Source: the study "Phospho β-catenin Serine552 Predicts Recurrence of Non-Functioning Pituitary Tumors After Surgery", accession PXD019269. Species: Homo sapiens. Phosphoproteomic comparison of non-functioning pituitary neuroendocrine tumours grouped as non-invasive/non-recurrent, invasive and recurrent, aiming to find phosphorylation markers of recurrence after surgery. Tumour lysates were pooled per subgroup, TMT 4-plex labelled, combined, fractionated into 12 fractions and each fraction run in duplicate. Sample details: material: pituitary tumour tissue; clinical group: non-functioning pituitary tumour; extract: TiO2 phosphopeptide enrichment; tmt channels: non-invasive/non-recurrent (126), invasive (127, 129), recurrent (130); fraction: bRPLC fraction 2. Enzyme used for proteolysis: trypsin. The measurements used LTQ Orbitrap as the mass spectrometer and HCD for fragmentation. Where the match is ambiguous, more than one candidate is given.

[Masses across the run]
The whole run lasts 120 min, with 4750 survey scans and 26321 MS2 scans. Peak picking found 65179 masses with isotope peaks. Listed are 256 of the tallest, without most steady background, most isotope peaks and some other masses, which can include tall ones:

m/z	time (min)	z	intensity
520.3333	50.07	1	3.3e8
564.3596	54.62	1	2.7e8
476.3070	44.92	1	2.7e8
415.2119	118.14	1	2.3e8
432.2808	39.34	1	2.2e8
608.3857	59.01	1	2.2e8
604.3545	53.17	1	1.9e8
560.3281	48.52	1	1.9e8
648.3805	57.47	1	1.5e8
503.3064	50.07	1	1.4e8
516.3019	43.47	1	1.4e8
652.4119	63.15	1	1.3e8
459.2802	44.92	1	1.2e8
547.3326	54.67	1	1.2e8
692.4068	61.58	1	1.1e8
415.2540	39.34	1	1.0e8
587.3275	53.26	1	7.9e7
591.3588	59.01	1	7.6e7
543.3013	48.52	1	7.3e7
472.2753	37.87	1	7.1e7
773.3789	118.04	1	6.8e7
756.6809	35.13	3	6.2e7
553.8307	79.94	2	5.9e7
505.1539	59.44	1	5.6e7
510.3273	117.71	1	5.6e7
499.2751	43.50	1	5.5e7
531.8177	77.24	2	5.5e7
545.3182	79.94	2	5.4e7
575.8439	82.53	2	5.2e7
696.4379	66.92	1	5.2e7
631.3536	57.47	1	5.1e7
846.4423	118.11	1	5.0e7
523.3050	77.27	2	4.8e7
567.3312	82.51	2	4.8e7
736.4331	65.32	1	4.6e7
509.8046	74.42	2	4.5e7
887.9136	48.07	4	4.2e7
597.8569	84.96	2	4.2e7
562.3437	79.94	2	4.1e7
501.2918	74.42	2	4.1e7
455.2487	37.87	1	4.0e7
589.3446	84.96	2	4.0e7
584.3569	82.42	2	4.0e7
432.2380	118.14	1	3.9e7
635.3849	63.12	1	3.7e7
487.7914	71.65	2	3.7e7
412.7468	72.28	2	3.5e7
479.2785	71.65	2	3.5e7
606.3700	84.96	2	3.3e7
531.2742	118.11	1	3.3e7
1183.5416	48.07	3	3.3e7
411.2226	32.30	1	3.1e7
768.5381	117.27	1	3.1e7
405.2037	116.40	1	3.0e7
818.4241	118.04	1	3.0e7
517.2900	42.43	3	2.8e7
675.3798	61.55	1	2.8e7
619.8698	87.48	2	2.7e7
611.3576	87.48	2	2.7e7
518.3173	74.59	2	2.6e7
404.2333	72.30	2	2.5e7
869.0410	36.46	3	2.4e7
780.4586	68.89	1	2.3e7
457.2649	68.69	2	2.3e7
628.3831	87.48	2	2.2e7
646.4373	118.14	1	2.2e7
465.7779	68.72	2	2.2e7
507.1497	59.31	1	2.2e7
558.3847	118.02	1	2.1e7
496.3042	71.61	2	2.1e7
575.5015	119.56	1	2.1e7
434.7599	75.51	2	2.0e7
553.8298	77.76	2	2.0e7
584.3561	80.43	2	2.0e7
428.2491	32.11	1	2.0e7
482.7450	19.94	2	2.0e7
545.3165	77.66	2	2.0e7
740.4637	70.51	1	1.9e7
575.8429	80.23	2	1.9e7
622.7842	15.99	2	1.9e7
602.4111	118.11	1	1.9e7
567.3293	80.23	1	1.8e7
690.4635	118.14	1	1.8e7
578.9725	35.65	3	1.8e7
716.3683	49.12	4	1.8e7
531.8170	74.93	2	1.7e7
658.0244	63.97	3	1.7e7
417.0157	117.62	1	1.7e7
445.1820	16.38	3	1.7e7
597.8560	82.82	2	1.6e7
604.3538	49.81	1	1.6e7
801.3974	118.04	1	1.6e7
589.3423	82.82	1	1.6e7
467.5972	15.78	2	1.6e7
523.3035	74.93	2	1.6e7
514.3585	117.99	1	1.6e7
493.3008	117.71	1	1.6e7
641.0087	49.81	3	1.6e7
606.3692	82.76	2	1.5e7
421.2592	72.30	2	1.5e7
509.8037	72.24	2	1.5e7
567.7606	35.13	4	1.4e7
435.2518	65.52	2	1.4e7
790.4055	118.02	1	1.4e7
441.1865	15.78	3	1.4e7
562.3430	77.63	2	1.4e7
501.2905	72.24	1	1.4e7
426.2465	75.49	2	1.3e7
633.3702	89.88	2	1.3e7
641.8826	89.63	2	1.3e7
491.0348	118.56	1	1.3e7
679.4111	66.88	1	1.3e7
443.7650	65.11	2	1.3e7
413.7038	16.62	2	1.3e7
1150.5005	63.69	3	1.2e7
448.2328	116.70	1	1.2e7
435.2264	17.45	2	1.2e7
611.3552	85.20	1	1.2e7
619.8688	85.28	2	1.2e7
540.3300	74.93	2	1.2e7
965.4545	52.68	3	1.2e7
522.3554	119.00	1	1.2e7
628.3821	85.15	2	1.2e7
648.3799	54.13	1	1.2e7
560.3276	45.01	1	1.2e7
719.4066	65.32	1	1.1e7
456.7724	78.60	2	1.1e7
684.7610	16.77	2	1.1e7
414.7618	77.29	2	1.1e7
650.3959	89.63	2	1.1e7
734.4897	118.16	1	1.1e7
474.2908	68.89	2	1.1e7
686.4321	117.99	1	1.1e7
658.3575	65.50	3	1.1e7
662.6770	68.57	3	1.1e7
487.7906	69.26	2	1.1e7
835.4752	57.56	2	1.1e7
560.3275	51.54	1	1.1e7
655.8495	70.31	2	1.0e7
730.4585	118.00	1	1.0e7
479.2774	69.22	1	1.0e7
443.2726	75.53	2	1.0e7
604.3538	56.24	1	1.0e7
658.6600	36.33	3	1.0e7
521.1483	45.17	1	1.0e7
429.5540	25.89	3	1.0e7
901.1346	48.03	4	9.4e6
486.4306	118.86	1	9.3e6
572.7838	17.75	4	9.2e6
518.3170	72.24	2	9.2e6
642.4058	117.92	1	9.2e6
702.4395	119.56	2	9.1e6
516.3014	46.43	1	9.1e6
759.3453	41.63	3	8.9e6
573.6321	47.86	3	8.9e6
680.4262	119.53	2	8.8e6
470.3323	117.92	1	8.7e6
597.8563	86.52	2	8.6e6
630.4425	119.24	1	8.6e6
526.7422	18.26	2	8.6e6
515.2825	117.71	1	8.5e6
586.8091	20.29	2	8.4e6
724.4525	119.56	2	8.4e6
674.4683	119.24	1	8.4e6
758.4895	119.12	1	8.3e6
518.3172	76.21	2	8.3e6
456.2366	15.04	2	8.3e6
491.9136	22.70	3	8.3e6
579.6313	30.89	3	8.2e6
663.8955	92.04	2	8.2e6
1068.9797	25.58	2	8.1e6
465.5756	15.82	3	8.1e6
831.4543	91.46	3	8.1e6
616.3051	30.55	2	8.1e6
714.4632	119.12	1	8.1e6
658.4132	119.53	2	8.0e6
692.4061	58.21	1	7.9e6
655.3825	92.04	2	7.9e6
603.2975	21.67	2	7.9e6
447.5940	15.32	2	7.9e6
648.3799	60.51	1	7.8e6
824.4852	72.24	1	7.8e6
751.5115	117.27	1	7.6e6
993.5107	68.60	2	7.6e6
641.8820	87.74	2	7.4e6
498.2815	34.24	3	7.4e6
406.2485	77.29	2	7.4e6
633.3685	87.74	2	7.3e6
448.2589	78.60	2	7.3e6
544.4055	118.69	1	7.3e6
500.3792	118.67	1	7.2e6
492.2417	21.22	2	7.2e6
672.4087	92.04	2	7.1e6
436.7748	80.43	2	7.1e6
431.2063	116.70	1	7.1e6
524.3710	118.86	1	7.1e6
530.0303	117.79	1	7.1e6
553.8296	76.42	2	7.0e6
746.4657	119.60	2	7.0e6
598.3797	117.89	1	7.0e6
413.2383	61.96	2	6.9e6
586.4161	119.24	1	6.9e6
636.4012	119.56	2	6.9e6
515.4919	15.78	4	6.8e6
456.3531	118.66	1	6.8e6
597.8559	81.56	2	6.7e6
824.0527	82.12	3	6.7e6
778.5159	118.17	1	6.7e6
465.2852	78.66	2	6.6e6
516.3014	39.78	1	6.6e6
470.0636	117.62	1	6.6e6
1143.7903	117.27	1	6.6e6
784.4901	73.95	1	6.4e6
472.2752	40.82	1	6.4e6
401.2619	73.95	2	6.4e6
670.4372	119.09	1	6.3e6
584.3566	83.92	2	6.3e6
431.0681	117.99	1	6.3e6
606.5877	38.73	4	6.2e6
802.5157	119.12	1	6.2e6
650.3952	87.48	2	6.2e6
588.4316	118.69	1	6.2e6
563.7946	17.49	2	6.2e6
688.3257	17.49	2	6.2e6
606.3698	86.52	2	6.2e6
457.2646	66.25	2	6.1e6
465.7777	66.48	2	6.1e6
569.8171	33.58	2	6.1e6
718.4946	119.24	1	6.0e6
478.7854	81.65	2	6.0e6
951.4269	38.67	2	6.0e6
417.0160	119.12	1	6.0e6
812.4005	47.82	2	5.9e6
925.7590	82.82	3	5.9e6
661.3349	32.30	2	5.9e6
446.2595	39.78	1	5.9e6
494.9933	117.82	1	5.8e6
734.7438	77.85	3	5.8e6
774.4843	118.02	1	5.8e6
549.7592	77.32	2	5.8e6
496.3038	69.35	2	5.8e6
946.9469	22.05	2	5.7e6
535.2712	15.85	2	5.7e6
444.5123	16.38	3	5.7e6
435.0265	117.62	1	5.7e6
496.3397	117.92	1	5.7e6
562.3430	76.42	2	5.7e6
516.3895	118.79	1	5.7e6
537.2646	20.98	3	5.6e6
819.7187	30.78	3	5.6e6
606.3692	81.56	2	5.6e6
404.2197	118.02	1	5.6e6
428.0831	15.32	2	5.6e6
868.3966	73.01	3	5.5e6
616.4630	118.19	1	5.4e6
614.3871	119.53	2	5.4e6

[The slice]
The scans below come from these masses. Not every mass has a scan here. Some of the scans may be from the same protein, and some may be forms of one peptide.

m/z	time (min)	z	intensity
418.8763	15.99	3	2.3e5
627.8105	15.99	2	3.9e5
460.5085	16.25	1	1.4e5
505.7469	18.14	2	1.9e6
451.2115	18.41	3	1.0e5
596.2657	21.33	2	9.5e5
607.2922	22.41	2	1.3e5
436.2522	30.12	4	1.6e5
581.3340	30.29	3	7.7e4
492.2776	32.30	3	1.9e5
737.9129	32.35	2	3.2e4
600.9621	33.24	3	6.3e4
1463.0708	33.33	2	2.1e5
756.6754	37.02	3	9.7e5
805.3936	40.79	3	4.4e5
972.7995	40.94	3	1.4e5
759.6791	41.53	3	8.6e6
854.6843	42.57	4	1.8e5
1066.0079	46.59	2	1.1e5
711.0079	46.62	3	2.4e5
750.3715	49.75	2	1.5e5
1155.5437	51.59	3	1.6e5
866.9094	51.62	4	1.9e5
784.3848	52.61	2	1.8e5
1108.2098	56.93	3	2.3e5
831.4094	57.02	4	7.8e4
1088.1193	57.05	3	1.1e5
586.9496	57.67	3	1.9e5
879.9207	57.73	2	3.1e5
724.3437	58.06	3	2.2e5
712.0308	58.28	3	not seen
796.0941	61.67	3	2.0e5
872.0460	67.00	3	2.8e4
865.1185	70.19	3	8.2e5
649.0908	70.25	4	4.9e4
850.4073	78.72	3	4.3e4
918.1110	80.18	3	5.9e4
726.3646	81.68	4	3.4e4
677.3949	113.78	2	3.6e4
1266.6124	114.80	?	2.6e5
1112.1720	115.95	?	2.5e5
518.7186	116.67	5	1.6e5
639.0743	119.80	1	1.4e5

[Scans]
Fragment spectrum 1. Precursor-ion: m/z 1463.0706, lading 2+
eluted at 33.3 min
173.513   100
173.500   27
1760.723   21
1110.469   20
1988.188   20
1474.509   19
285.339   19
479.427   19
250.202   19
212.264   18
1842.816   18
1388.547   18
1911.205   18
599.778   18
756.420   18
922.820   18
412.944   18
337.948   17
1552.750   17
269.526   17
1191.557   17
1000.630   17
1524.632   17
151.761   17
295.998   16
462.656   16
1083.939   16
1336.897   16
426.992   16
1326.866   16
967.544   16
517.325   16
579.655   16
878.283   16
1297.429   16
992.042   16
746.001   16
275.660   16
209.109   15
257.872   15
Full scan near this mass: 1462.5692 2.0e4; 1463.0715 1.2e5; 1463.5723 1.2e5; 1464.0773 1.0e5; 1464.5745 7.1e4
First choice: unknown

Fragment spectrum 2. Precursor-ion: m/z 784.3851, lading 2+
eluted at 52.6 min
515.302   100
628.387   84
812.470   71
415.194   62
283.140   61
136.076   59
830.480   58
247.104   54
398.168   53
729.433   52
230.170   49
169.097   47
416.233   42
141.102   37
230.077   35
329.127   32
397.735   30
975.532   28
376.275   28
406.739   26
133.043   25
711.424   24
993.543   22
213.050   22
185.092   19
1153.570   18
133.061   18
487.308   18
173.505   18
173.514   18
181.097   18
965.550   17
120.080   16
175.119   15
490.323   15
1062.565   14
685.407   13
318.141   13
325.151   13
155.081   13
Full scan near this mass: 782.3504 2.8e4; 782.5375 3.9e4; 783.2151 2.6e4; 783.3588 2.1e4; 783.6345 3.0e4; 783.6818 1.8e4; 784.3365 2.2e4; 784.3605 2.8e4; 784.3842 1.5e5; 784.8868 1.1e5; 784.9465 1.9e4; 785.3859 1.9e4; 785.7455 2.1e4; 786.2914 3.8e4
First choice: [TMT6plex]-GEVITTYC[Carbamidomethyl]PANN
ID confidence: almost certain
Other candidates: none close
Protein: Alpha-aminoadipic semialdehyde dehydrogenase (ALDH7A1, P49419)
Interpreted peaks: b3 515.30, b4 628.39, b6-18 812.47, y4 415.19, internal PAN 283.14, imm. Y 136.08, b6 830.48, y2 247.10, y4-17 398.17, b5 729.43, whole tag 230.17, internal PA 169.10, b2 416.23, internal PA-28 141.10, y2-17 230.08, internal C[Carbamidomethyl]PA 329.13, b7-18 975.53, imm. C(cam) 133.04, b5-18 711.42, b7 993.54, b8 1153.57, y1 133.06, a3 487.31, a7 965.55, y3 318.14

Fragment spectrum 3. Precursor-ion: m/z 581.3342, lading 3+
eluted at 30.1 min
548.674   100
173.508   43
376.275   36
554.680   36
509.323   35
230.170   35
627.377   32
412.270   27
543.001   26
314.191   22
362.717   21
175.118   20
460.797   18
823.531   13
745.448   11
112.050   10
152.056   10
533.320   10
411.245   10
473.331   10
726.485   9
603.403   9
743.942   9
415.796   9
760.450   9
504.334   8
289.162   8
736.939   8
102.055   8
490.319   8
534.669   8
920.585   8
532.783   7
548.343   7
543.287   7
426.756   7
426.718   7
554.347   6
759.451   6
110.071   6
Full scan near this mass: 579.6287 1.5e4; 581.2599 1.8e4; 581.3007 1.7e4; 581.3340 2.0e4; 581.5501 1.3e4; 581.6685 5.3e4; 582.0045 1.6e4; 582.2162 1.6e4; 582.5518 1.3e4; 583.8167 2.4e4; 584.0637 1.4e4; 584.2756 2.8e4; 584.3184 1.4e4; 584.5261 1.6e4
First choice: [TMT6plex]-RTAS[Phospho]PPPPPK[TMT6plex]R
ID confidence: highly likely
Other candidates: [TMT6plex]-RT[Phospho]ASPPPPPK[TMT6plex]R (less likely)
Protein: Serine/arginine repetitive matrix protein 1 (SRRM1, Q8IYB3)
Interpreted peaks (top candidate): parent-98(3+) 548.67, y7(2+) 509.32, whole tag 230.17, b4-98 627.38, y5(2+) 412.27, b4-98(2+) 314.19, b5-98(2+) 362.72, y1 175.12, y6(2+) 460.80, y5 823.53, b6-98(2+) 411.25, y4 726.49, y6 920.59

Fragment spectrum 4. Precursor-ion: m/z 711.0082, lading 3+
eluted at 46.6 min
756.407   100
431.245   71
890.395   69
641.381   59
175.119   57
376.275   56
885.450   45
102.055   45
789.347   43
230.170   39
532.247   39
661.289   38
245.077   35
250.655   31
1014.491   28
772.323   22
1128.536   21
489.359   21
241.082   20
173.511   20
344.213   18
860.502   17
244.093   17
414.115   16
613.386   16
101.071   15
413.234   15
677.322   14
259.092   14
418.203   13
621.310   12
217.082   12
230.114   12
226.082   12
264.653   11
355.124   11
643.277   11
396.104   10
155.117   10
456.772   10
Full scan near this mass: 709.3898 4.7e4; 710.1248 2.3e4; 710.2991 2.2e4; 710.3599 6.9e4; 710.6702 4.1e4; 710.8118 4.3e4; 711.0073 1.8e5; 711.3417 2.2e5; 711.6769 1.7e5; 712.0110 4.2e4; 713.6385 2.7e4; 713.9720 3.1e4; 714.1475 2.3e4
First choice: [TMT6plex]-NSPLDEENLTQENQDR
ID confidence: almost certain
Other candidates: none close
Protein: Alpha-1-antichymotrypsin (SERPINA3, P01011)
Interpreted peaks: b5 756.41, b2 431.25, y7 890.40, b4 641.38, y1 175.12, b6 885.45, imm. E 102.06, y6 789.35, whole tag 230.17, y4 532.25, y5 661.29, internal DE 245.08, b7 1014.49, y6-17 772.32, b8 1128.54, internal EE-18 241.08, b1 344.21, internal EN 244.09, a4 613.39, imm. Q 101.07, b2-18 413.23, internal EE 259.09, y3 418.20, internal DE-28 217.08, internal TQ 230.11, internal EN-18 226.08, y5-18 643.28

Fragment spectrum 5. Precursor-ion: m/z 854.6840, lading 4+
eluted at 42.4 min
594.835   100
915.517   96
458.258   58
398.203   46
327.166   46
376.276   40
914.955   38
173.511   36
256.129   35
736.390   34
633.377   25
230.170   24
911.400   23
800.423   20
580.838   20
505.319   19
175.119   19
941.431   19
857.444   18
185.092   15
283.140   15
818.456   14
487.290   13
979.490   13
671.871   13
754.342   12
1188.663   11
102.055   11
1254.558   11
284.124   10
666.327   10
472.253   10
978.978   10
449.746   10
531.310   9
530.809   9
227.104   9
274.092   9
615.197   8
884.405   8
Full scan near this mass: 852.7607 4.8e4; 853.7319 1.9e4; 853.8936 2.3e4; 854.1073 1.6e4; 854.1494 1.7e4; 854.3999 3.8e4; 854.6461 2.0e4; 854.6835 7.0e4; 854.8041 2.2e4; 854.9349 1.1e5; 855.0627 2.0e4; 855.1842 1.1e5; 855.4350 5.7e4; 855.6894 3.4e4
First choice: [TMT6plex]-AAK[TMT6plex]EDSQPGEQNDQGETGSLPGQQEK[TMT6plex]
ID confidence: almost certain
Other candidates: none close
Protein: Zinc finger and BTB domain-containing protein 40 (ZBTB40, Q9NUA8)
Interpreted peaks: b7(2+) 594.84, y6 915.52, y6(2+) 458.26, y1 376.28, b13(2+) 914.96, b10(2+) 736.39, y3 633.38, whole tag 230.17, b11(2+) 800.42, y2 505.32, b12(2+) 857.44, internal QPG 283.14, y5 818.46, b5(2+) 487.29, b9(2+) 671.87, b7 1188.66, imm. E 102.06, internal PGE 284.12, b14(2+) 978.98, y6-17(2+) 449.75, b6(2+) 13C 531.31, b6(2+) 530.81

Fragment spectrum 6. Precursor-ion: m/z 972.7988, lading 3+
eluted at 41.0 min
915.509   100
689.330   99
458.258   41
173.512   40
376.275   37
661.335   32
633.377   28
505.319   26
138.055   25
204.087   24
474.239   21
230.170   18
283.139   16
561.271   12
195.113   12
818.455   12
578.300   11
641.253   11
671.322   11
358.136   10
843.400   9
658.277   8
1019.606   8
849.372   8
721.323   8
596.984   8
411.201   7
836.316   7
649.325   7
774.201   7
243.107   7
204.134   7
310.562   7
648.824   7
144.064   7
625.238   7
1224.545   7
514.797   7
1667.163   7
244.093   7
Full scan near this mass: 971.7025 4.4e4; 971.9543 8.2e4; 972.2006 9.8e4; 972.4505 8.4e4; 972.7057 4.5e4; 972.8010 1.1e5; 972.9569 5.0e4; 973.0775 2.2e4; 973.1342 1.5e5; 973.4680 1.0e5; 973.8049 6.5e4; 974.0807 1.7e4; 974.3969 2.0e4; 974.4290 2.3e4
Against scan 5, this peptide measures about 499.33 Da lighter. Recurring here: that scan's y1, y2, y3, y5, y6 and y6(2+). Moved by the same mass: that scan's b7 to 689.33 (b4 here).
First choice: [TMT6plex]-EDSQPGEQNDQGETGSLPGQQEK[TMT6plex]
ID confidence: highly likely
Other candidates: none close
Protein: Zinc finger and BTB domain-containing protein 40 (ZBTB40, Q9NUA8)
Interpreted peaks: y6 915.51, b4 689.33, y6(2+) 458.26, y1 376.28, a4 661.34, y3 633.38, y2 505.32, b2 474.24, whole tag 230.17, internal QPG 283.14, b3 561.27, y5 818.46, internal PGEQND 641.25, b4-18 671.32, internal QND 358.14, b6 843.40, internal PGQQ 411.20, internal QN 243.11, y7(2+) 514.80, internal DQ 244.09

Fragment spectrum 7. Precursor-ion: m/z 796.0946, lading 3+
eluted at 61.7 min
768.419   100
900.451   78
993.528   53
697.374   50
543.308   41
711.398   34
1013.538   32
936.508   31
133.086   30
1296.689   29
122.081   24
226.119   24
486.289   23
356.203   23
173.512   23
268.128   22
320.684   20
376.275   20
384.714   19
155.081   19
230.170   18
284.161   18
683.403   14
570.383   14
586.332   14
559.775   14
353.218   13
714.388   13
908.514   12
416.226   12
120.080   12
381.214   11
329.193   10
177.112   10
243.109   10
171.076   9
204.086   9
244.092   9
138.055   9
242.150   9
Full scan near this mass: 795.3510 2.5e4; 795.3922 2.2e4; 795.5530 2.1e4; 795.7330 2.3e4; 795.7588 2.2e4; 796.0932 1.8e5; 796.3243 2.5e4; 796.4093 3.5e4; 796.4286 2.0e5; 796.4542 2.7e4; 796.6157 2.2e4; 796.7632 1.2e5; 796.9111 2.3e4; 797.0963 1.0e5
First choice: [TMT6plex]-GAQGPAGPAGPP[Oxidation]GLIGEQGISGPR
ID confidence: more likely than not
Other candidates: none close
Protein: Collagen alpha-3(VI) chain (COL6A3, P12111), if the peptide is right
Interpreted peaks: b7 768.42, y9 900.45, b10 993.53, y14(2+) 697.37, b4 543.31, b6 711.40, y10 1013.54, b9 936.51, y13 1296.69, internal GPA 226.12, b3 486.29, internal GPP[Oxidation] 268.13, internal GP 155.08, whole tag 230.17, internal P[Oxidation]GL 284.16, a6 683.40, y6 586.33, y7 714.39, a9 908.51, y4 416.23, internal PP[Oxidation]GL 381.21, y3 329.19, internal P[Oxidation]G 171.08

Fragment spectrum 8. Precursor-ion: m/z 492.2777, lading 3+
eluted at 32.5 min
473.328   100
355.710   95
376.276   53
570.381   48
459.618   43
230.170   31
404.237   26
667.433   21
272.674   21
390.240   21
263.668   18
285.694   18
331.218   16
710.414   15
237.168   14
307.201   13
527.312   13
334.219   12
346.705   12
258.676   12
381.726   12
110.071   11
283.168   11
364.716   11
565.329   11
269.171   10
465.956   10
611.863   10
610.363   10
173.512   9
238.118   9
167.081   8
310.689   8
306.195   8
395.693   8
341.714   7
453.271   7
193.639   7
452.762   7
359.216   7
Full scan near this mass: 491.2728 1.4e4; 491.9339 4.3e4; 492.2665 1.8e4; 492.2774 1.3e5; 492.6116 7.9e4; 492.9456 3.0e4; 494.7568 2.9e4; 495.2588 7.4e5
First choice: [TMT6plex]-RASPS[Phospho]PPPK[TMT6plex]
ID confidence: more likely than not
Other candidates: [TMT6plex]-RAS[Phospho]PSPPPK[TMT6plex] (less likely)
Protein: Serine/arginine repetitive matrix protein 1 (SRRM1, Q8IYB3)
Interpreted peaks (top candidate): y2 473.33, b5-98(2+) 355.71, y1 376.28, y3 570.38, parent-98(3+) 459.62, whole tag 230.17, b6-98(2+) 404.24, y4 667.43, b3(2+) 272.67, b3-18(2+) 263.67, y3(2+) 285.69, b5-98 710.41, y2(2+) 237.17, b3-17 527.31, y4(2+) 334.22, b5-18(2+) 395.69, b1(2+) 193.64, b7-98(2+) 452.76

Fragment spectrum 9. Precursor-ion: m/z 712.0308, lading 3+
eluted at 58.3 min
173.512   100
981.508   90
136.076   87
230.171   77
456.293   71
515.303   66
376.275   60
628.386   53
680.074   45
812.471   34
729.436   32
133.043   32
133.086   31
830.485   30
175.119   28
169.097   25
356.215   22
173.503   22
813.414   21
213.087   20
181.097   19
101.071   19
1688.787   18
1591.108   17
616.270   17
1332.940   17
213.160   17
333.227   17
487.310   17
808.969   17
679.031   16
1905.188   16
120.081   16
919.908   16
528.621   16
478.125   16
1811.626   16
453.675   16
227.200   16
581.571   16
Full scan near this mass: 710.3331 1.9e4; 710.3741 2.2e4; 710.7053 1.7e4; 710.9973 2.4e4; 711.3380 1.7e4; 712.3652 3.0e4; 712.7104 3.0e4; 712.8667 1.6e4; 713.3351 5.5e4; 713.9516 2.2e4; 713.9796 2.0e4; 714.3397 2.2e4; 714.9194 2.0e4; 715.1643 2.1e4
Relative to scan 2, the neutral mass is about 566.31 Da heavier. Shared peaks include that scan's b3, b4, b5 and b6. Moved by the same mass: scan 2's y2 to 813.41 (y7 here), y4 to 981.51 (y9 here).
First choice: [TMT6plex]-GEVITTYC[Carbamidomethyl]PANNEPIAR
ID confidence: almost certain
Other candidates: none close
Protein: Alpha-aminoadipic semialdehyde dehydrogenase (ALDH7A1, P49419)
Interpreted peaks: y9 981.51, imm. Y 136.08, whole tag 230.17, y4 456.29, b3 515.30, b4 628.39, b6-18 812.47, b5 729.44, imm. C(cam) 133.04, b6 830.49, y1 175.12, internal PA 169.10, y7 813.41, internal VI 213.16, a3 487.31

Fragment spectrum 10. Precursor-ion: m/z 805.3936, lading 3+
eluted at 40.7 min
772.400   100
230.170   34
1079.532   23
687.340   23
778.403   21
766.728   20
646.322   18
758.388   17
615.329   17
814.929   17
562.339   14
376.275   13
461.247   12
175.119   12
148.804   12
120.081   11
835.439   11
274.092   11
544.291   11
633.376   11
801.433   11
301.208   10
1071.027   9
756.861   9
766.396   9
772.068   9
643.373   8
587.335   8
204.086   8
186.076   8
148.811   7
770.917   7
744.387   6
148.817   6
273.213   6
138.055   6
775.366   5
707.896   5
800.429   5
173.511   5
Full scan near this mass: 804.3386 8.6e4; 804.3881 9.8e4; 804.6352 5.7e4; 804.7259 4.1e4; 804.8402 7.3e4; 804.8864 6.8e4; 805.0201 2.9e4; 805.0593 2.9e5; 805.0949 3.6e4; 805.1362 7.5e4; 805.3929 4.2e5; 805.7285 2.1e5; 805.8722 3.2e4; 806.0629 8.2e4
First choice: [TMT6plex]-ATEDEGS[Phospho]EQK[TMT6plex]IPEATNR at M+1
ID confidence: almost certain
Other candidates: none close
Protein: Antithrombin-III (SERPINC1, P01008)
Interpreted peaks: parent-98(3+) 772.40, whole tag 230.17, y6 687.34, b4 646.32, b10-98(2+) 758.39, b11-98(2+) 814.93, y4 461.25, y1 175.12, y13-98(2+) 835.44, y7 13C 801.43, b1 301.21, y9(2+) 643.37, y12-98(2+) 770.92, a1 273.21, b5 775.37, y10(2+) 707.90, y7 800.43

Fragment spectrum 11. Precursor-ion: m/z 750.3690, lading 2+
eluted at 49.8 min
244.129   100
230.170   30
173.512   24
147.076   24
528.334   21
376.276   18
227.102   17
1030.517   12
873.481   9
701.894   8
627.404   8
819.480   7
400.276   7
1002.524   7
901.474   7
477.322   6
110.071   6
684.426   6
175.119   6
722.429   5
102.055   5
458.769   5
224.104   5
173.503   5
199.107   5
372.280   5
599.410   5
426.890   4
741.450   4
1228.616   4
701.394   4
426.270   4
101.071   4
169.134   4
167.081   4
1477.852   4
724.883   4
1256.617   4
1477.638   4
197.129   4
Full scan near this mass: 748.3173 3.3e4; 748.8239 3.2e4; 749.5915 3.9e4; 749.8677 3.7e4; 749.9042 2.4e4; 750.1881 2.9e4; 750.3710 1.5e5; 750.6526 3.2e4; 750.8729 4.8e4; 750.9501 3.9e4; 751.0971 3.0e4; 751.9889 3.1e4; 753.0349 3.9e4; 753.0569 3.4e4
First choice: [TMT6plex]-GLQVGGC[Carbamidomethyl]EPEPQ
ID confidence: almost certain
Other candidates: none close
Protein: Thimet oligopeptidase (THOP1, P52888)
Interpreted peaks: y2 244.13, whole tag 230.17, y1 147.08, b3 528.33, y2-17 227.10, b8 1030.52, a7 873.48, b4 627.40, b2 400.28, a8 1002.52, b7 901.47, b5 684.43, imm. E 102.06, a2 372.28, a4 599.41, b6 741.45, a10 1228.62, imm. Q 101.07, b10 1256.62

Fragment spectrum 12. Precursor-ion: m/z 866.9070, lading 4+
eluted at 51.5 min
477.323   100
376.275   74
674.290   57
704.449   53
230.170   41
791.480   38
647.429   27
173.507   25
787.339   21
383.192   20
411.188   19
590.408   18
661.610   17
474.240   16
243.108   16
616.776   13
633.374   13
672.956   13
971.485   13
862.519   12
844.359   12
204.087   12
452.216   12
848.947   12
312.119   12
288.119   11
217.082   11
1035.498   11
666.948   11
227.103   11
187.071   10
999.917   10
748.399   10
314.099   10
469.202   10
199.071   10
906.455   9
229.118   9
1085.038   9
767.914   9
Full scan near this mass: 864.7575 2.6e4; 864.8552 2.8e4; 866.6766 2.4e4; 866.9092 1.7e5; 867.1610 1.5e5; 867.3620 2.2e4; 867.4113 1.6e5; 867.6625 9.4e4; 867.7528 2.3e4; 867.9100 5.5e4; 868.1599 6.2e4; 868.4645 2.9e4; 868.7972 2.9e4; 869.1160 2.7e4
First choice: EDEK[TMT6plex]GDDVDDPENQNSALADTDASGGLTK[TMT6plex]
ID confidence: highly likely
Other candidates: none close
Protein: A-kinase anchor protein 12 (AKAP12, Q02952)
Interpreted peaks: y2 477.32, y1 376.28, b10(2+) 674.29, y5 704.45, whole tag 230.17, y6 791.48, y4 647.43, b12(2+) 787.34, y3 590.41, internal NQ 243.11, b9(2+) 616.78, y7 862.52, b13(2+) 844.36, b6(2+) 452.22, internal ADT 288.12, a2 217.08, internal PE 227.10, internal AD 187.07, b16-18(2+) 999.92, internal PENQ 469.20

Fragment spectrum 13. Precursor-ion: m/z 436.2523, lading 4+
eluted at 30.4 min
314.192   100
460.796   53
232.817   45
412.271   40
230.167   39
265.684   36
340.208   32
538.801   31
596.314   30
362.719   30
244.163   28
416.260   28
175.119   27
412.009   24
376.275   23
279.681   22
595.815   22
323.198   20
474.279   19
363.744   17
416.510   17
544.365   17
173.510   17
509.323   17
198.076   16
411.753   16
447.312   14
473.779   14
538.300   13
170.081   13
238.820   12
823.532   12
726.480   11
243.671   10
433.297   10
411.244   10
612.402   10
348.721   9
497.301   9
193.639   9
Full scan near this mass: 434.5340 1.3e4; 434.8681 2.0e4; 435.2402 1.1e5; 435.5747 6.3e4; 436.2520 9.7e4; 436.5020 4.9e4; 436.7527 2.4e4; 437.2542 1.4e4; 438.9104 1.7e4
The same neutral mass as scan 3, in a different charge state and at about the same time. The peaks in common include that scan's y1, y4, y5, y5(2+), y6(2+) and y7(2+).
First choice: [TMT6plex]-RTAS[Phospho]PPPPPK[TMT6plex]R
ID confidence: almost certain
Other candidates: none close
Protein: Serine/arginine repetitive matrix protein 1 (SRRM1, Q8IYB3)
Interpreted peaks: b4-98(2+) 314.19, y6(2+) 460.80, y5(2+) 412.27, whole tag 230.17, b5-98(2+) 362.72, b2(2+) 244.16, y1 175.12, b3(2+) 279.68, y4(2+) 363.74, y7(2+) 509.32, parent-98(4+) 411.75, y5 823.53, y4 726.48, b6-98(2+) 411.24, y3-17 612.40, b1(2+) 193.64

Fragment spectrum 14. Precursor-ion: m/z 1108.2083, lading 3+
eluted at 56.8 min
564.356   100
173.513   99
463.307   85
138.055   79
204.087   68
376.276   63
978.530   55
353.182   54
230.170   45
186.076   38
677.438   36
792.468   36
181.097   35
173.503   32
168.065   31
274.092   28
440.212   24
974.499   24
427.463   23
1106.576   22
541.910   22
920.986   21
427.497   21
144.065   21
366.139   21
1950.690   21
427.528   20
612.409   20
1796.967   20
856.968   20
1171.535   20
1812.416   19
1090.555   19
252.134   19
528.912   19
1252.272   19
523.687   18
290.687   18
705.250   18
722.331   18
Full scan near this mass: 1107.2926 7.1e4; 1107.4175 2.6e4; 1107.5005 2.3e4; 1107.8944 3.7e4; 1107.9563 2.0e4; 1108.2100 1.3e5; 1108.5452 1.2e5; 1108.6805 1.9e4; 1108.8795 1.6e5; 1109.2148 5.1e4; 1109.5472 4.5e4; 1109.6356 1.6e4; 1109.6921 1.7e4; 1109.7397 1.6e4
First choice: [Acetyl]-TTDEGAK[TMT6plex]NNEESPTATVAEQGEDITSK[TMT6plex]
ID confidence: highly likely
Other candidates: none close
Protein: Peptidyl-prolyl cis-trans isomerase FKBP5 (FKBP5, Q13451)
Interpreted peaks: y3 564.36, y2 463.31, y1 376.28, y7 978.53, whole tag 230.17, y4 677.44, y5 792.47, b7 974.50, b1 144.07, b11-17(2+) 722.33

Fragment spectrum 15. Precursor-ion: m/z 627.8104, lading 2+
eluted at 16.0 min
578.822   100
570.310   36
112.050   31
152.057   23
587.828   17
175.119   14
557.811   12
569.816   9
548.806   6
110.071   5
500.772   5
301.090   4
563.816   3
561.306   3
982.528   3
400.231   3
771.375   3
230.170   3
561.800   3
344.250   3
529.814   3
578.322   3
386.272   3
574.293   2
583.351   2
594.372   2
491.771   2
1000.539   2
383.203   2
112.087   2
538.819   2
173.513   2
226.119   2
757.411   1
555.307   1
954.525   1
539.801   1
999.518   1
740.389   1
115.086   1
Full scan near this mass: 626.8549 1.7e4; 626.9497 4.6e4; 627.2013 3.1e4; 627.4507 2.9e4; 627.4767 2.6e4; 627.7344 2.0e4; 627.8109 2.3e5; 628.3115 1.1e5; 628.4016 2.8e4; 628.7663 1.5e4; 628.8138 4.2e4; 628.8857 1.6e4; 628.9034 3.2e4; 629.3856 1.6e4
First choice: [TMT6plex]-RGAS[Phospho]SSPQR
ID confidence: highly likely
Other candidates: [TMT6plex]-RGASSS[Phospho]PQR (less likely)
Protein: Serine/arginine repetitive matrix protein 1 (SRRM1, Q8IYB3)
Interpreted peaks (top candidate): parent-98(2+) 578.82, y1 175.12, b8-98 982.53, y3 400.23, y8-98 771.38, whole tag 230.17, b1 386.27, y5 574.29, b4-98 583.35, b8-98(2+) 491.77, y3-17 383.20, imm. R-17 112.09, internal PQ 226.12, b6-98 757.41

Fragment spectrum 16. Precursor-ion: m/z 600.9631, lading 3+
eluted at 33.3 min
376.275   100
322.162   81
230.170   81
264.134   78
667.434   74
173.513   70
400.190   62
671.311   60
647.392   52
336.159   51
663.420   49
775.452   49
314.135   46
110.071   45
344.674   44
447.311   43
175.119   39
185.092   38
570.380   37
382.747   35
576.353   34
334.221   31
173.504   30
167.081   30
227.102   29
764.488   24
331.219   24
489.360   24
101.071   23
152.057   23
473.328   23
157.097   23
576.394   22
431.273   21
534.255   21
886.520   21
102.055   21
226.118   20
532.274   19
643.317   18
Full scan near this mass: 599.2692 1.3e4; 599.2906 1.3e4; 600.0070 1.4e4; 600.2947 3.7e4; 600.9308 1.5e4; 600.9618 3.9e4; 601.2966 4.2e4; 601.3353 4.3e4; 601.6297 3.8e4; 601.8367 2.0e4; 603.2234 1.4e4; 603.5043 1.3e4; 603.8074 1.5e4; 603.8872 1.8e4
First choice: [TMT6plex]-SC[Carbamidomethyl]GHQTS[Phospho]ASSLK[TMT6plex]
ID confidence: about even
Other candidates: [TMT6plex]-SC[Carbamidomethyl]GHQT[Phospho]SASSLK[TMT6plex] (about even)
Protein: Ras-related GTP-binding protein C (RRAGC, Q9HB90)
Interpreted peaks (top candidate): y1 376.28, whole tag 230.17, b5(2+) 400.19, b4 671.31, b4(2+) 336.16, y4 663.42, imm. H 110.07, y2 489.36, imm. Q 101.07, y3 576.39, b3 534.26, a4 643.32

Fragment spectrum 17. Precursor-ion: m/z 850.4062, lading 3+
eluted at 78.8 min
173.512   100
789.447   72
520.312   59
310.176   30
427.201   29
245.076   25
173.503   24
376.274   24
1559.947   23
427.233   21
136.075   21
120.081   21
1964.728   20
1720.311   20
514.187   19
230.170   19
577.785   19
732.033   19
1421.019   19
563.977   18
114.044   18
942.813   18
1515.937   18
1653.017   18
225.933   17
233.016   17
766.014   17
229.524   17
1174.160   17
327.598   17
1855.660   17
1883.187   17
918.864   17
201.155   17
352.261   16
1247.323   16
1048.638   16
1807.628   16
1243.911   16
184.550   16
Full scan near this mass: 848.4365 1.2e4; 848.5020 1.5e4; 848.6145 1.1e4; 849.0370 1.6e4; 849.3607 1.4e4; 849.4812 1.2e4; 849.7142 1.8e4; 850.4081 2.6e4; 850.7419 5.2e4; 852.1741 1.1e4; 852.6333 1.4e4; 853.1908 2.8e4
First choice: none found

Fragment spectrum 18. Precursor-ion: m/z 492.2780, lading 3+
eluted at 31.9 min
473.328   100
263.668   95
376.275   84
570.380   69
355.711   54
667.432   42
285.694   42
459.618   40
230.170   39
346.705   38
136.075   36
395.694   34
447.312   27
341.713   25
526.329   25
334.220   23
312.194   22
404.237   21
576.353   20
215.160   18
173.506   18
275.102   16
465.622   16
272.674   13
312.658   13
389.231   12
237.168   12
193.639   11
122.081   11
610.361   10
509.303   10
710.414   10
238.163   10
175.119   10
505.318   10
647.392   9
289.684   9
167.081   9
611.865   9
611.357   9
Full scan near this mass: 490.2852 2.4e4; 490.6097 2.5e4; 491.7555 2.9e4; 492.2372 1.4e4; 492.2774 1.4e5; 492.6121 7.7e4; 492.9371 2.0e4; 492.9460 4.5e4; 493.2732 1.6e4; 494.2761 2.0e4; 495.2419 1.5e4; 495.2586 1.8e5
First choice: [TMT6plex]-RAS[Phospho]PSPPPK[TMT6plex]
ID confidence: almost certain
Other candidates: none close
Protein: Serine/arginine repetitive matrix protein 1 (SRRM1, Q8IYB3)
Interpreted peaks: y2 473.33, b3-98(2+) 263.67, y1 376.28, y3 570.38, b5-98(2+) 355.71, y4 667.43, y3(2+) 285.69, parent-98(3+) 459.62, whole tag 230.17, b5-18(2+) 395.69, b3-98 526.33, y4(2+) 334.22, b4-98(2+) 312.19, b6-98(2+) 404.24, b3(2+) 312.66, y2(2+) 237.17, b1(2+) 193.64, b5-98 710.41

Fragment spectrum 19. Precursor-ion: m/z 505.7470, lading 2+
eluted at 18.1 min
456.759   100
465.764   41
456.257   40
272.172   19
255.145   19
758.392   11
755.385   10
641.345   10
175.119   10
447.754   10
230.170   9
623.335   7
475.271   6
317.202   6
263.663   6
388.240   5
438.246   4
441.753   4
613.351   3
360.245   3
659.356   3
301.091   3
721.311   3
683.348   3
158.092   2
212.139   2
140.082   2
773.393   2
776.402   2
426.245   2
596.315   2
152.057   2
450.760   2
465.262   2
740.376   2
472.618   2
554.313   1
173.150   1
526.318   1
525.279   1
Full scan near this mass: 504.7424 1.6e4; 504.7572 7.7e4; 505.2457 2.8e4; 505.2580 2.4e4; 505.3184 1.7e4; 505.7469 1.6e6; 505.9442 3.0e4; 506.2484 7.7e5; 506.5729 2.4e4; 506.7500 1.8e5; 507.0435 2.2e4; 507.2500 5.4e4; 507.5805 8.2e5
First choice: [TMT6plex]-SASPS[Phospho]PR
ID confidence: about even
Other candidates: [TMT6plex]-SAS[Phospho]PSPR (about even)
Protein: Serine/arginine repetitive matrix protein 1 (SRRM1, Q8IYB3) (or a close relative)
Interpreted peaks (top candidate): parent-98(2+) 456.76, y2 272.17, y2-17 255.15, b5-98 641.35, y1 175.12, whole tag 230.17, b3 475.27, b1 317.20, b2 388.24, y4-98 438.25, a2 360.25, b5-18 721.31, y1-17 158.09, y6-98 596.32, b4-18 554.31, y5-98 525.28

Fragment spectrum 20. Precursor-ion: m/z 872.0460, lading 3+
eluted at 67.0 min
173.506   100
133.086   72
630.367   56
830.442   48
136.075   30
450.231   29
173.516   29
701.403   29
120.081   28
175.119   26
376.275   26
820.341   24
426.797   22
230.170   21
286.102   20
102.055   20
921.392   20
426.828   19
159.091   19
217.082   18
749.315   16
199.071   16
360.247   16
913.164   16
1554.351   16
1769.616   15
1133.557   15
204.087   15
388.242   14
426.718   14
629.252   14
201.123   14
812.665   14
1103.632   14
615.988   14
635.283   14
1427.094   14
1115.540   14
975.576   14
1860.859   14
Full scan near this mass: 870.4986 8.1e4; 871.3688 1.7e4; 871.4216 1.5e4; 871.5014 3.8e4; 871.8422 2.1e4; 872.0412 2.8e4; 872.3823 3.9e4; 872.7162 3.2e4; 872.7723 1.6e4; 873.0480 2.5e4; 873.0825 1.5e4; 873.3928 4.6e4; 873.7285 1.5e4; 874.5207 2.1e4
First choice: [TMT6plex]-SALEAESESLDSFTADS[Phospho]DSTSR
ID confidence: highly likely
Other candidates: none close
Protein: Synaptotagmin-like protein 4 (SYTL4, Q96C24)
Interpreted peaks: b4 630.37, b6 830.44, y4 450.23, b5 701.40, imm. F 120.08, y1 175.12, y8-98 820.34, whole tag 230.17, imm. E 102.06, y9-98 921.39, y7-98 749.32, a2 360.25, b9 1133.56, b2 388.24, b9-18 1115.54

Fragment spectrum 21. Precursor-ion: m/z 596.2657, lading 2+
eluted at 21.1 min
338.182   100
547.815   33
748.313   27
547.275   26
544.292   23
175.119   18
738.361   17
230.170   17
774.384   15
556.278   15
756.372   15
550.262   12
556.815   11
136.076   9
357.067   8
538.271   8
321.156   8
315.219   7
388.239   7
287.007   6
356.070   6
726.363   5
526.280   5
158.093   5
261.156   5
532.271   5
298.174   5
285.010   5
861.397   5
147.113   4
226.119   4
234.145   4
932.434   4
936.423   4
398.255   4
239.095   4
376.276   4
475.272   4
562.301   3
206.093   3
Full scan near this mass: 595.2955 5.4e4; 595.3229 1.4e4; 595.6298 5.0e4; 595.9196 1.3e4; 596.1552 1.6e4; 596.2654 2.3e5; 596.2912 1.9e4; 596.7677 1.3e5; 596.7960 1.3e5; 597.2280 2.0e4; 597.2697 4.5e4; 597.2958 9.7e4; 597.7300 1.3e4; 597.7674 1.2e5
First choice: [TMT6plex]-GTSS[Phospho]PDYR
ID confidence: almost certain
Other candidates: none close
Protein: TBC1 domain family member 9B (TBC1D9B, Q66K14)
Interpreted peaks: y2 338.18, parent-98(2+) 547.28, b4-98 544.29, y1 175.12, whole tag 230.17, b6-98 756.37, y4 550.26, imm. Y 136.08, y2-17 321.16, b2 388.24, y1-17 158.09, b3 475.27

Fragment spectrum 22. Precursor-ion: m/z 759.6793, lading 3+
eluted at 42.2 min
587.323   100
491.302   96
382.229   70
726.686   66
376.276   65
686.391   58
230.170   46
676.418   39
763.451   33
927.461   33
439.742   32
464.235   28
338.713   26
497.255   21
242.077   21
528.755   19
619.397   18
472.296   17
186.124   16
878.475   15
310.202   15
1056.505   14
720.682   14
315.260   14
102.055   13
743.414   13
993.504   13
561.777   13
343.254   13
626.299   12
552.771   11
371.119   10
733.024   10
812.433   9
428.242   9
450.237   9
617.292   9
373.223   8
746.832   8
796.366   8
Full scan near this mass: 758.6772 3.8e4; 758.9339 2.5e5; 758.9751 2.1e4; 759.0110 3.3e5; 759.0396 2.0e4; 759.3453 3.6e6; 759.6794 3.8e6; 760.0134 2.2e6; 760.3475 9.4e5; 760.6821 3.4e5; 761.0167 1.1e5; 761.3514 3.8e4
First choice: [TMT6plex]-EGEEPTVY[Phospho]SDEEEPK[TMT6plex] at M+1
ID confidence: less likely
Other candidates: [TMT6plex]-EGEEPT[Phospho]VYSDEEEPK[TMT6plex] at M+1 (less likely)
Protein: Membrane-associated progesterone receptor component 1 (PGRMC1, O00264), if the peptide is right
Interpreted peaks (top candidate): parent-98(3+) 726.69, y1 376.28, whole tag 230.17, imm. E 102.06

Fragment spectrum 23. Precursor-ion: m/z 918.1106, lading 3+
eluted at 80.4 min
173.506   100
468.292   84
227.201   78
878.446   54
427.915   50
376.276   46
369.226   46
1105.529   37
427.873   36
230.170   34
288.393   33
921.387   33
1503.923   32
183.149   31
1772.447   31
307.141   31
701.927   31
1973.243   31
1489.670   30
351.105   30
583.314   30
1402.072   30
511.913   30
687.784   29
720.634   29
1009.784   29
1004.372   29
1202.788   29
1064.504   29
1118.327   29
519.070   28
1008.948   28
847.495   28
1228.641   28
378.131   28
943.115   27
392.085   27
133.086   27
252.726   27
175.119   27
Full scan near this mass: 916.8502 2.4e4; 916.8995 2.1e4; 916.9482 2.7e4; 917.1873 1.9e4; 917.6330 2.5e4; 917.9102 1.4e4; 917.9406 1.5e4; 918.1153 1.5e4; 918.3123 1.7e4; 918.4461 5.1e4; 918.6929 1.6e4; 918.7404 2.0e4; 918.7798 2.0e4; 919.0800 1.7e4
First choice: [TMT6plex]-ES[Phospho]PFSTSASPLLSGSQHFDVPPR
ID confidence: about even
Other candidates: none close
Protein: Exportin-1 (XPO1, O14980), if the peptide is right
Interpreted peaks: y4 468.29, y3 369.23, b9-98 1105.53, whole tag 230.17, y5 583.31, y1 175.12

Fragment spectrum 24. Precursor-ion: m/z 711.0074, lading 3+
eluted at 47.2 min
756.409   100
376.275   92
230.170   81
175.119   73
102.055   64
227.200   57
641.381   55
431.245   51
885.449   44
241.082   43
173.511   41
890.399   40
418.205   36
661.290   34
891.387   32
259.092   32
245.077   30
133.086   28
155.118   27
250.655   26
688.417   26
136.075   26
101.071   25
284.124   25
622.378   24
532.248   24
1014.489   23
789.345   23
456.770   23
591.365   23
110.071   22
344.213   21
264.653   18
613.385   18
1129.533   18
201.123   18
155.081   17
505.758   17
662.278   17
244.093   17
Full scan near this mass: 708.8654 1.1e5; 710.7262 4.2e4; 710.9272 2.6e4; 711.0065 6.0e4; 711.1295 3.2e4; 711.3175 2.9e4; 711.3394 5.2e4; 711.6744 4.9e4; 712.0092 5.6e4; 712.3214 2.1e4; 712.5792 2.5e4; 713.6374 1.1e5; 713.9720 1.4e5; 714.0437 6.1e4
The same precursor as scan 4. Shared peaks include scan 4's b6, b7, y1, y3, y4, y5, y6 and y7.
First choice: [TMT6plex]-NSPLDEENLTQENQDR
ID confidence: almost certain
Other candidates: none close
Protein: Alpha-1-antichymotrypsin (SERPINA3, P01011)
Interpreted peaks: b5 756.41, whole tag 230.17, y1 175.12, imm. E 102.06, b4 641.38, b2 431.25, b6 885.45, y7 890.40, y3 418.21, y5 661.29, imm. Q 101.07, y4 532.25, b7 1014.49, y6 789.35, b1 344.21, a4 613.39

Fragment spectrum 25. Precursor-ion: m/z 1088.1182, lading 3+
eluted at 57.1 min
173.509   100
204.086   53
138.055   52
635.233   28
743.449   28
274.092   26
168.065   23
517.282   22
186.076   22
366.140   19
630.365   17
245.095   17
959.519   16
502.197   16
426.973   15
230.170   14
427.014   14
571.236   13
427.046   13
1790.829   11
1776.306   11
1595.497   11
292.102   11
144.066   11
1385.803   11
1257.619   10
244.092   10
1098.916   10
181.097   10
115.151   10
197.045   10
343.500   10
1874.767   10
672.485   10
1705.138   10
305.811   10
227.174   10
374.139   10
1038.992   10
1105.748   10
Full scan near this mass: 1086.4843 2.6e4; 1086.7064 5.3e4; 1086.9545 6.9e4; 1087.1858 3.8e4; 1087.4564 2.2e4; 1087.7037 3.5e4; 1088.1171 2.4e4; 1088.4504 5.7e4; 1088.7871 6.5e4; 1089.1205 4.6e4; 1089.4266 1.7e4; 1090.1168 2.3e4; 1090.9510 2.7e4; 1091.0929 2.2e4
First choice: [TMT6plex]-TGEILSESSM[Oxidation]ENDDEATEVTDEPM[Oxidation]EQD
ID confidence: about even
Other candidates: none close
Protein: Serine/threonine-protein phosphatase 4 regulatory subunit 2 (PPP4R2, Q9NY27), if the peptide is right
Interpreted peaks: y5 635.23, b5 743.45, b3 517.28, b4 630.37, b7 959.52, whole tag 230.17, y5-64 571.24, y2-18 244.09

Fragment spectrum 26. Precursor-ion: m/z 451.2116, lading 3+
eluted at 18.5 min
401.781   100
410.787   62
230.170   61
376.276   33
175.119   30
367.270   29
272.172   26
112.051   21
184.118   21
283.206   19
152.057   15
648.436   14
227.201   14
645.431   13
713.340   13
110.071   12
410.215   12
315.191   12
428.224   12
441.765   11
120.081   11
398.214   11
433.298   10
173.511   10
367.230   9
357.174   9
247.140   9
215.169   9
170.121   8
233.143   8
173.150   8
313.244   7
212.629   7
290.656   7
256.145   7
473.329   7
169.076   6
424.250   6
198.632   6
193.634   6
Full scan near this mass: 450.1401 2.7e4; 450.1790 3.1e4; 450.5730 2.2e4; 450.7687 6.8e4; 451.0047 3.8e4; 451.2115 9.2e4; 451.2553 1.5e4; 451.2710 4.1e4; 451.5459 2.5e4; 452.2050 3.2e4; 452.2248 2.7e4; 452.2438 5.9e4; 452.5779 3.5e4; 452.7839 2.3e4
First choice: [TMT6plex]-HGSSDISS[Phospho]PR
ID confidence: more likely than not
Other candidates: [TMT6plex]-HGSSDIS[Phospho]SPR (less likely)
Protein: BUD13 homolog (BUD13, Q9BRD0)
Interpreted peaks (top candidate): whole tag 230.17, y1 175.12, y2 272.17, b1(2+) 184.12, b5 713.34, imm. H 110.07, y4-98 428.22, b1 367.23, b5(2+) 357.17, b3-18(2+) 247.14, b2(2+) 212.63, b4-18(2+) 290.66, b3(2+) 256.15, b2 424.25

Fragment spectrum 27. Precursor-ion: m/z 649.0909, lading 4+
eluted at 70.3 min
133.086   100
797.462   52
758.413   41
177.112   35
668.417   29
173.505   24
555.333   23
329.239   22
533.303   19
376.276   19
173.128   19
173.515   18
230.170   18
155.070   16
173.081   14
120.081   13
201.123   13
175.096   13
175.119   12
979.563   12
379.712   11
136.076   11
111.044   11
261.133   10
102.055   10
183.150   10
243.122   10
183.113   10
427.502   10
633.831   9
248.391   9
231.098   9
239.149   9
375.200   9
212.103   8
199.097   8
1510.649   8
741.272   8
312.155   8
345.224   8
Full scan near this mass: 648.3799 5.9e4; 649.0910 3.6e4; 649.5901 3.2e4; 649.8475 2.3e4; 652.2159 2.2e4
First choice: [TMT6plex]-VPEIEVTVEGPNNNNPQTSAVR
ID confidence: highly likely
Other candidates: none close
Protein: General transcription factor II-I (GTF2I, P78347)
Interpreted peaks: b5 797.46, y7 758.41, b4 668.42, b3 555.33, b1 329.24, y5 533.30, whole tag 230.17, y1 175.12, b7-18 979.56, y7(2+) 379.71, imm. E 102.06, y3 345.22

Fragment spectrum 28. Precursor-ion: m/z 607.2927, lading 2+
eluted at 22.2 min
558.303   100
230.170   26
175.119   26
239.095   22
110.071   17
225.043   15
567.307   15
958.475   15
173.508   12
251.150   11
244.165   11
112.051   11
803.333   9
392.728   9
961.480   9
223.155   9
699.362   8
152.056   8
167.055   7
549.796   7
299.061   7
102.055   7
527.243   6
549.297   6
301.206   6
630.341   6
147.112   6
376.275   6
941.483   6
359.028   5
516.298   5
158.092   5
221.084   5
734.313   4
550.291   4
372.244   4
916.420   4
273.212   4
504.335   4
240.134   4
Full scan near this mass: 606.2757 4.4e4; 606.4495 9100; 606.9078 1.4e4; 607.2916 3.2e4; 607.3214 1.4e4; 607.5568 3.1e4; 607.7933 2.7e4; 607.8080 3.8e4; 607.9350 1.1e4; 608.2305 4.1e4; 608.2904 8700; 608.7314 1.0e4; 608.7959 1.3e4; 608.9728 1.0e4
First choice: [TMT6plex]-ATNNS[Phospho]LER
ID confidence: almost certain
Other candidates: none close
Protein: Ubiquitin carboxyl-terminal hydrolase 5 (USP5, P45974)
Interpreted peaks: parent-98(2+) 558.30, whole tag 230.17, y1 175.12, b5-98 699.36, imm. E 102.06, b1 301.21, b4 630.34, b7-98 941.48, b3 516.30, y1-17 158.09, a1 273.21

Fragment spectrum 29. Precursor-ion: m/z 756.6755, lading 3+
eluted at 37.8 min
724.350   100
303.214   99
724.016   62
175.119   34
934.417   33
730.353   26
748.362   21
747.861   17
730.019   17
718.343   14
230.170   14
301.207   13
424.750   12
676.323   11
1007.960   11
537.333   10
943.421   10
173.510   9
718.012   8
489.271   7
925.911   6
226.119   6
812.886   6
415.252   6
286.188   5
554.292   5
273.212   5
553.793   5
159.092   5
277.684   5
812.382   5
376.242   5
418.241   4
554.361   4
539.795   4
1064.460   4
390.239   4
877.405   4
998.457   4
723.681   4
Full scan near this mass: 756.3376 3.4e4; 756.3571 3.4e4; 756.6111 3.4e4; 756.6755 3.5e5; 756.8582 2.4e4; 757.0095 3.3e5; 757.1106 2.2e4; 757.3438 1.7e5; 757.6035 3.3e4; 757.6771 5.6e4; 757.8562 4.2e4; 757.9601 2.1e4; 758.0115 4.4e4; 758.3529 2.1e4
First choice: [TMT6plex]-ATGSSDDRSAPSEGDEWDR at M+1
ID confidence: about even
Other candidates: none close
Protein: Cerebral cavernous malformations 2 protein (CCM2, Q9BSQ5), if the peptide is right
Interpreted peaks: y1 175.12, b6-18 730.35, b6 748.36, whole tag 230.17, b1 301.21, a1 273.21, imm. W 159.09

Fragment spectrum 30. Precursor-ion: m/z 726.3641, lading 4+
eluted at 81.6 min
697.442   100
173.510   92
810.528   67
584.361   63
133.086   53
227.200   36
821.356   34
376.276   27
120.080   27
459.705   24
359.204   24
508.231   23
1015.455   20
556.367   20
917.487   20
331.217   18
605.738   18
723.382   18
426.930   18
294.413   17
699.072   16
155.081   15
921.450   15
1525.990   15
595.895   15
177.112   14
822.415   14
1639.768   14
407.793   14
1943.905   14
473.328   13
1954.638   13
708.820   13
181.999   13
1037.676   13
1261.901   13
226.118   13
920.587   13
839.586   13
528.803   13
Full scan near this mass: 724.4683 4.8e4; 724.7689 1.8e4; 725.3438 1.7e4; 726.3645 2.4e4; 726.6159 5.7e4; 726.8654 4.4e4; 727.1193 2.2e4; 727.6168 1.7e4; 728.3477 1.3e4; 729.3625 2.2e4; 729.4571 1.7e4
First choice: [TMT6plex]-TPGVLLPGAGGAAGFGM[Oxidation]TSPPPPTS[Phospho]PSR
ID confidence: more likely than not
Other candidates: [TMT6plex]-TPGVLLPGAGGAAGFGM[Oxidation]TSPPPPT[Phospho]SPSR (less likely)
Protein: Putative EP400-like protein (EP400P1, Q6ZTU2) (or a close relative)
Interpreted peaks (top candidate): b5 697.44, b6 810.53, b4 584.36, y7 821.36, imm. F 120.08, y8(2+) 459.71, y3 359.20, y9(2+) 508.23, y9 1015.46, a4 556.37, y9-98 917.49, b1 331.22, y7-98 723.38, internal PG 155.08, internal PGA 226.12

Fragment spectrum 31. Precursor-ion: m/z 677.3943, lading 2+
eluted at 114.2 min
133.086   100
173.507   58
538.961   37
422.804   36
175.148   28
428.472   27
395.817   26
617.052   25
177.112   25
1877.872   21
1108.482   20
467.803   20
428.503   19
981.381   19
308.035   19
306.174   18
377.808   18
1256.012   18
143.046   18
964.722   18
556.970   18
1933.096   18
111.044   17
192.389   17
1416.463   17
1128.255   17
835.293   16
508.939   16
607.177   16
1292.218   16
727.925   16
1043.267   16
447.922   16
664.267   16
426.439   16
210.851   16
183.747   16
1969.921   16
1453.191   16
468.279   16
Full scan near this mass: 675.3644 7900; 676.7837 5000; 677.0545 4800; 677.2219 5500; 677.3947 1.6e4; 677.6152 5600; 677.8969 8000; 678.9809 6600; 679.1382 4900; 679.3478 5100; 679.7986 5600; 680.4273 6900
First choice: not identified

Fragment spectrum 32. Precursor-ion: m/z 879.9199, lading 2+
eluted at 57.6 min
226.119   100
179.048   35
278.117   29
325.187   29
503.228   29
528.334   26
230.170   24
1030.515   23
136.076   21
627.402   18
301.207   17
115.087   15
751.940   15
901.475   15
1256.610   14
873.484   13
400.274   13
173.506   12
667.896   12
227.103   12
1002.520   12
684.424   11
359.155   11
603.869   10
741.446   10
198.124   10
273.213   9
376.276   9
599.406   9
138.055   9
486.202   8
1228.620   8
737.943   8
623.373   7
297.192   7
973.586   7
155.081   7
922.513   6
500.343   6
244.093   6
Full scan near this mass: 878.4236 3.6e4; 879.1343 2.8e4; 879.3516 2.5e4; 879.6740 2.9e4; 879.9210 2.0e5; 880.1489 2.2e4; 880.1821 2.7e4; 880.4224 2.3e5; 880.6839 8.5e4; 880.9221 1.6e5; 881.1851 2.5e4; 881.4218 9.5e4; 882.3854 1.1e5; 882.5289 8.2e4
Relative to scan 11, this peptide measures about 259.10 Da heavier. Recurring here: that scan's b2, b3, b4, b5, b6, b7, b8 and b10. Moved by the same mass: that scan's y2 to 503.23 (y4 here).
First choice: [TMT6plex]-GLQVGGC[Carbamidomethyl]EPEPQVC[Carbamidomethyl]
ID confidence: almost certain
Other candidates: none close
Protein: Thimet oligopeptidase (THOP1, P52888)
Interpreted peaks: y1 179.05, y2 278.12, internal PQV 325.19, y4 503.23, b3 528.33, whole tag 230.17, b8 1030.52, b4 627.40, b7 901.48, b10 1256.61, a7 873.48, b2 400.27, a8 1002.52, b5 684.42, b6 741.45, a4 599.41, y4-17 486.20, a10 1228.62, a3 500.34

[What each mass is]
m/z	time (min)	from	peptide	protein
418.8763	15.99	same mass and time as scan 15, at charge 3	[TMT6plex]-RGAS[Phospho]SSPQR (site uncertain)	SRRM1
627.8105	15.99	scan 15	[TMT6plex]-RGAS[Phospho]SSPQR (site uncertain)	SRRM1
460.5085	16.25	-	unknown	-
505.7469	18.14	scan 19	[TMT6plex]-SASPS[Phospho]PR (site uncertain)	SRRM1 (or a close relative)
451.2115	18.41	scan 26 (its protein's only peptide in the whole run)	[TMT6plex]-HGSSDISS[Phospho]PR (site uncertain)	BUD13 (rests on one peptide)
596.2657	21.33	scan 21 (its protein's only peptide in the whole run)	[TMT6plex]-GTSS[Phospho]PDYR	TBC1D9B (rests on one peptide)
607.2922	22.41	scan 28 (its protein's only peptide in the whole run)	[TMT6plex]-ATNNS[Phospho]LER	USP5 (rests on one peptide)
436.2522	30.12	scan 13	[TMT6plex]-RTAS[Phospho]PPPPPK[TMT6plex]R	SRRM1
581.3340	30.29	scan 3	[TMT6plex]-RTAS[Phospho]PPPPPK[TMT6plex]R (site uncertain)	SRRM1
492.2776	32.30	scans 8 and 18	[TMT6plex]-RAS[Phospho]PSPPPK[TMT6plex]	SRRM1
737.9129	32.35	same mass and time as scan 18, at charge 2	[TMT6plex]-RAS[Phospho]PSPPPK[TMT6plex]	SRRM1
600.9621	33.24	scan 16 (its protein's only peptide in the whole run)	[TMT6plex]-SC[Carbamidomethyl]GHQTS[Phospho]ASSLK[TMT6plex] (site uncertain)	RRAGC (rests on one peptide)
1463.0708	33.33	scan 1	unknown	-
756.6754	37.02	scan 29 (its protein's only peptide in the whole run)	[TMT6plex]-ATGSSDDRSAPSEGDEWDR at M+1 (uncertain)	CCM2, if the peptide is right (rests on one peptide)
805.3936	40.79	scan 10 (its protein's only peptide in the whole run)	[TMT6plex]-ATEDEGS[Phospho]EQK[TMT6plex]IPEATNR at M+1	SERPINC1 (rests on one peptide)
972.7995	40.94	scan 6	[TMT6plex]-EDSQPGEQNDQGETGSLPGQQEK[TMT6plex]	ZBTB40
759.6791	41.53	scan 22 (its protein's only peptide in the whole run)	[TMT6plex]-EGEEPTVY[Phospho]SDEEEPK[TMT6plex] at M+1 (only a guess)	PGRMC1, if the peptide is right (rests on one peptide)
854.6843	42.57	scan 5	[TMT6plex]-AAK[TMT6plex]EDSQPGEQNDQGETGSLPGQQEK[TMT6plex]	ZBTB40
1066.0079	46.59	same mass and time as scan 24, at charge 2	[TMT6plex]-NSPLDEENLTQENQDR	SERPINA3
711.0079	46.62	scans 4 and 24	[TMT6plex]-NSPLDEENLTQENQDR	SERPINA3
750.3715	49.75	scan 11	[TMT6plex]-GLQVGGC[Carbamidomethyl]EPEPQ	THOP1
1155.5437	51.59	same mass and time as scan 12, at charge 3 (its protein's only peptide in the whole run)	EDEK[TMT6plex]GDDVDDPENQNSALADTDASGGLTK[TMT6plex]	AKAP12 (rests on one peptide)
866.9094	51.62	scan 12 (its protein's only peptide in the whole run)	EDEK[TMT6plex]GDDVDDPENQNSALADTDASGGLTK[TMT6plex]	AKAP12 (rests on one peptide)
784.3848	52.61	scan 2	[TMT6plex]-GEVITTYC[Carbamidomethyl]PANN	ALDH7A1
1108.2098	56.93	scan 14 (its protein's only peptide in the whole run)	[Acetyl]-TTDEGAK[TMT6plex]NNEESPTATVAEQGEDITSK[TMT6plex]	FKBP5 (rests on one peptide)
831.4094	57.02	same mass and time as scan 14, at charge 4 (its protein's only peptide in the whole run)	[Acetyl]-TTDEGAK[TMT6plex]NNEESPTATVAEQGEDITSK[TMT6plex]	FKBP5 (rests on one peptide)
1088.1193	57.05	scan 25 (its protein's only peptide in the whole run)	[TMT6plex]-TGEILSESSM[Oxidation]ENDDEATEVTDEPM[Oxidation]EQD (uncertain)	PPP4R2, if the peptide is right (rests on one peptide)
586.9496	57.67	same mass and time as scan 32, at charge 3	[TMT6plex]-GLQVGGC[Carbamidomethyl]EPEPQVC[Carbamidomethyl]	THOP1
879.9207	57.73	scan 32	[TMT6plex]-GLQVGGC[Carbamidomethyl]EPEPQVC[Carbamidomethyl]	THOP1
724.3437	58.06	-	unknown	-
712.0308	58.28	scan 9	[TMT6plex]-GEVITTYC[Carbamidomethyl]PANNEPIAR	ALDH7A1
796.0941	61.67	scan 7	[TMT6plex]-GAQGPAGPAGPP[Oxidation]GLIGEQGISGPR (uncertain)	COL6A3, if the peptide is right
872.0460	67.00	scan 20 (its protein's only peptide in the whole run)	[TMT6plex]-SALEAESESLDSFTADS[Phospho]DSTSR	SYTL4 (rests on one peptide)
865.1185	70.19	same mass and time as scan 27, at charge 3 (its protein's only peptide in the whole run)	[TMT6plex]-VPEIEVTVEGPNNNNPQTSAVR	GTF2I (rests on one peptide)
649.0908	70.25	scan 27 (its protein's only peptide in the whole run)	[TMT6plex]-VPEIEVTVEGPNNNNPQTSAVR	GTF2I (rests on one peptide)
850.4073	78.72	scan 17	unknown	-
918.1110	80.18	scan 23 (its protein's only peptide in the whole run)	[TMT6plex]-ES[Phospho]PFSTSASPLLSGSQHFDVPPR (only a guess)	XPO1, if the peptide is right (rests on one peptide)
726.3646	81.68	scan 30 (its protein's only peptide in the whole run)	[TMT6plex]-TPGVLLPGAGGAAGFGM[Oxidation]TSPPPPTS[Phospho]PSR (site uncertain)	EP400P1 (or a close relative) (rests on one peptide)
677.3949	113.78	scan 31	unknown	-
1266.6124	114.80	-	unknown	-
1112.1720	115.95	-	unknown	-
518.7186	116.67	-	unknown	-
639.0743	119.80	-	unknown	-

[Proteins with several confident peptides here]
- Scans 2 and 9: 2 peptides of Alpha-aminoadipic semialdehyde dehydrogenase (ALDH7A1, P49419). These scans cover residues 63-79 of its 539 residues.
- Scans 3, 8, 13, 15, 18 and 19: 4 peptides of Serine/arginine repetitive matrix protein 1 (SRRM1, Q8IYB3). These scans cover residues 528-534, 613-632 and 702-710 of its 904 residues. 1 of the peptides could also come from a close relative.
- Scans 5 and 6: 2 peptides of Zinc finger and BTB domain-containing protein 40 (ZBTB40, Q9NUA8). These scans cover residues 698-723 of its 1239 residues.
- Scans 11 and 32: 2 peptides of Thimet oligopeptidase (THOP1, P52888). These scans cover residues 676-689 of its 689 residues.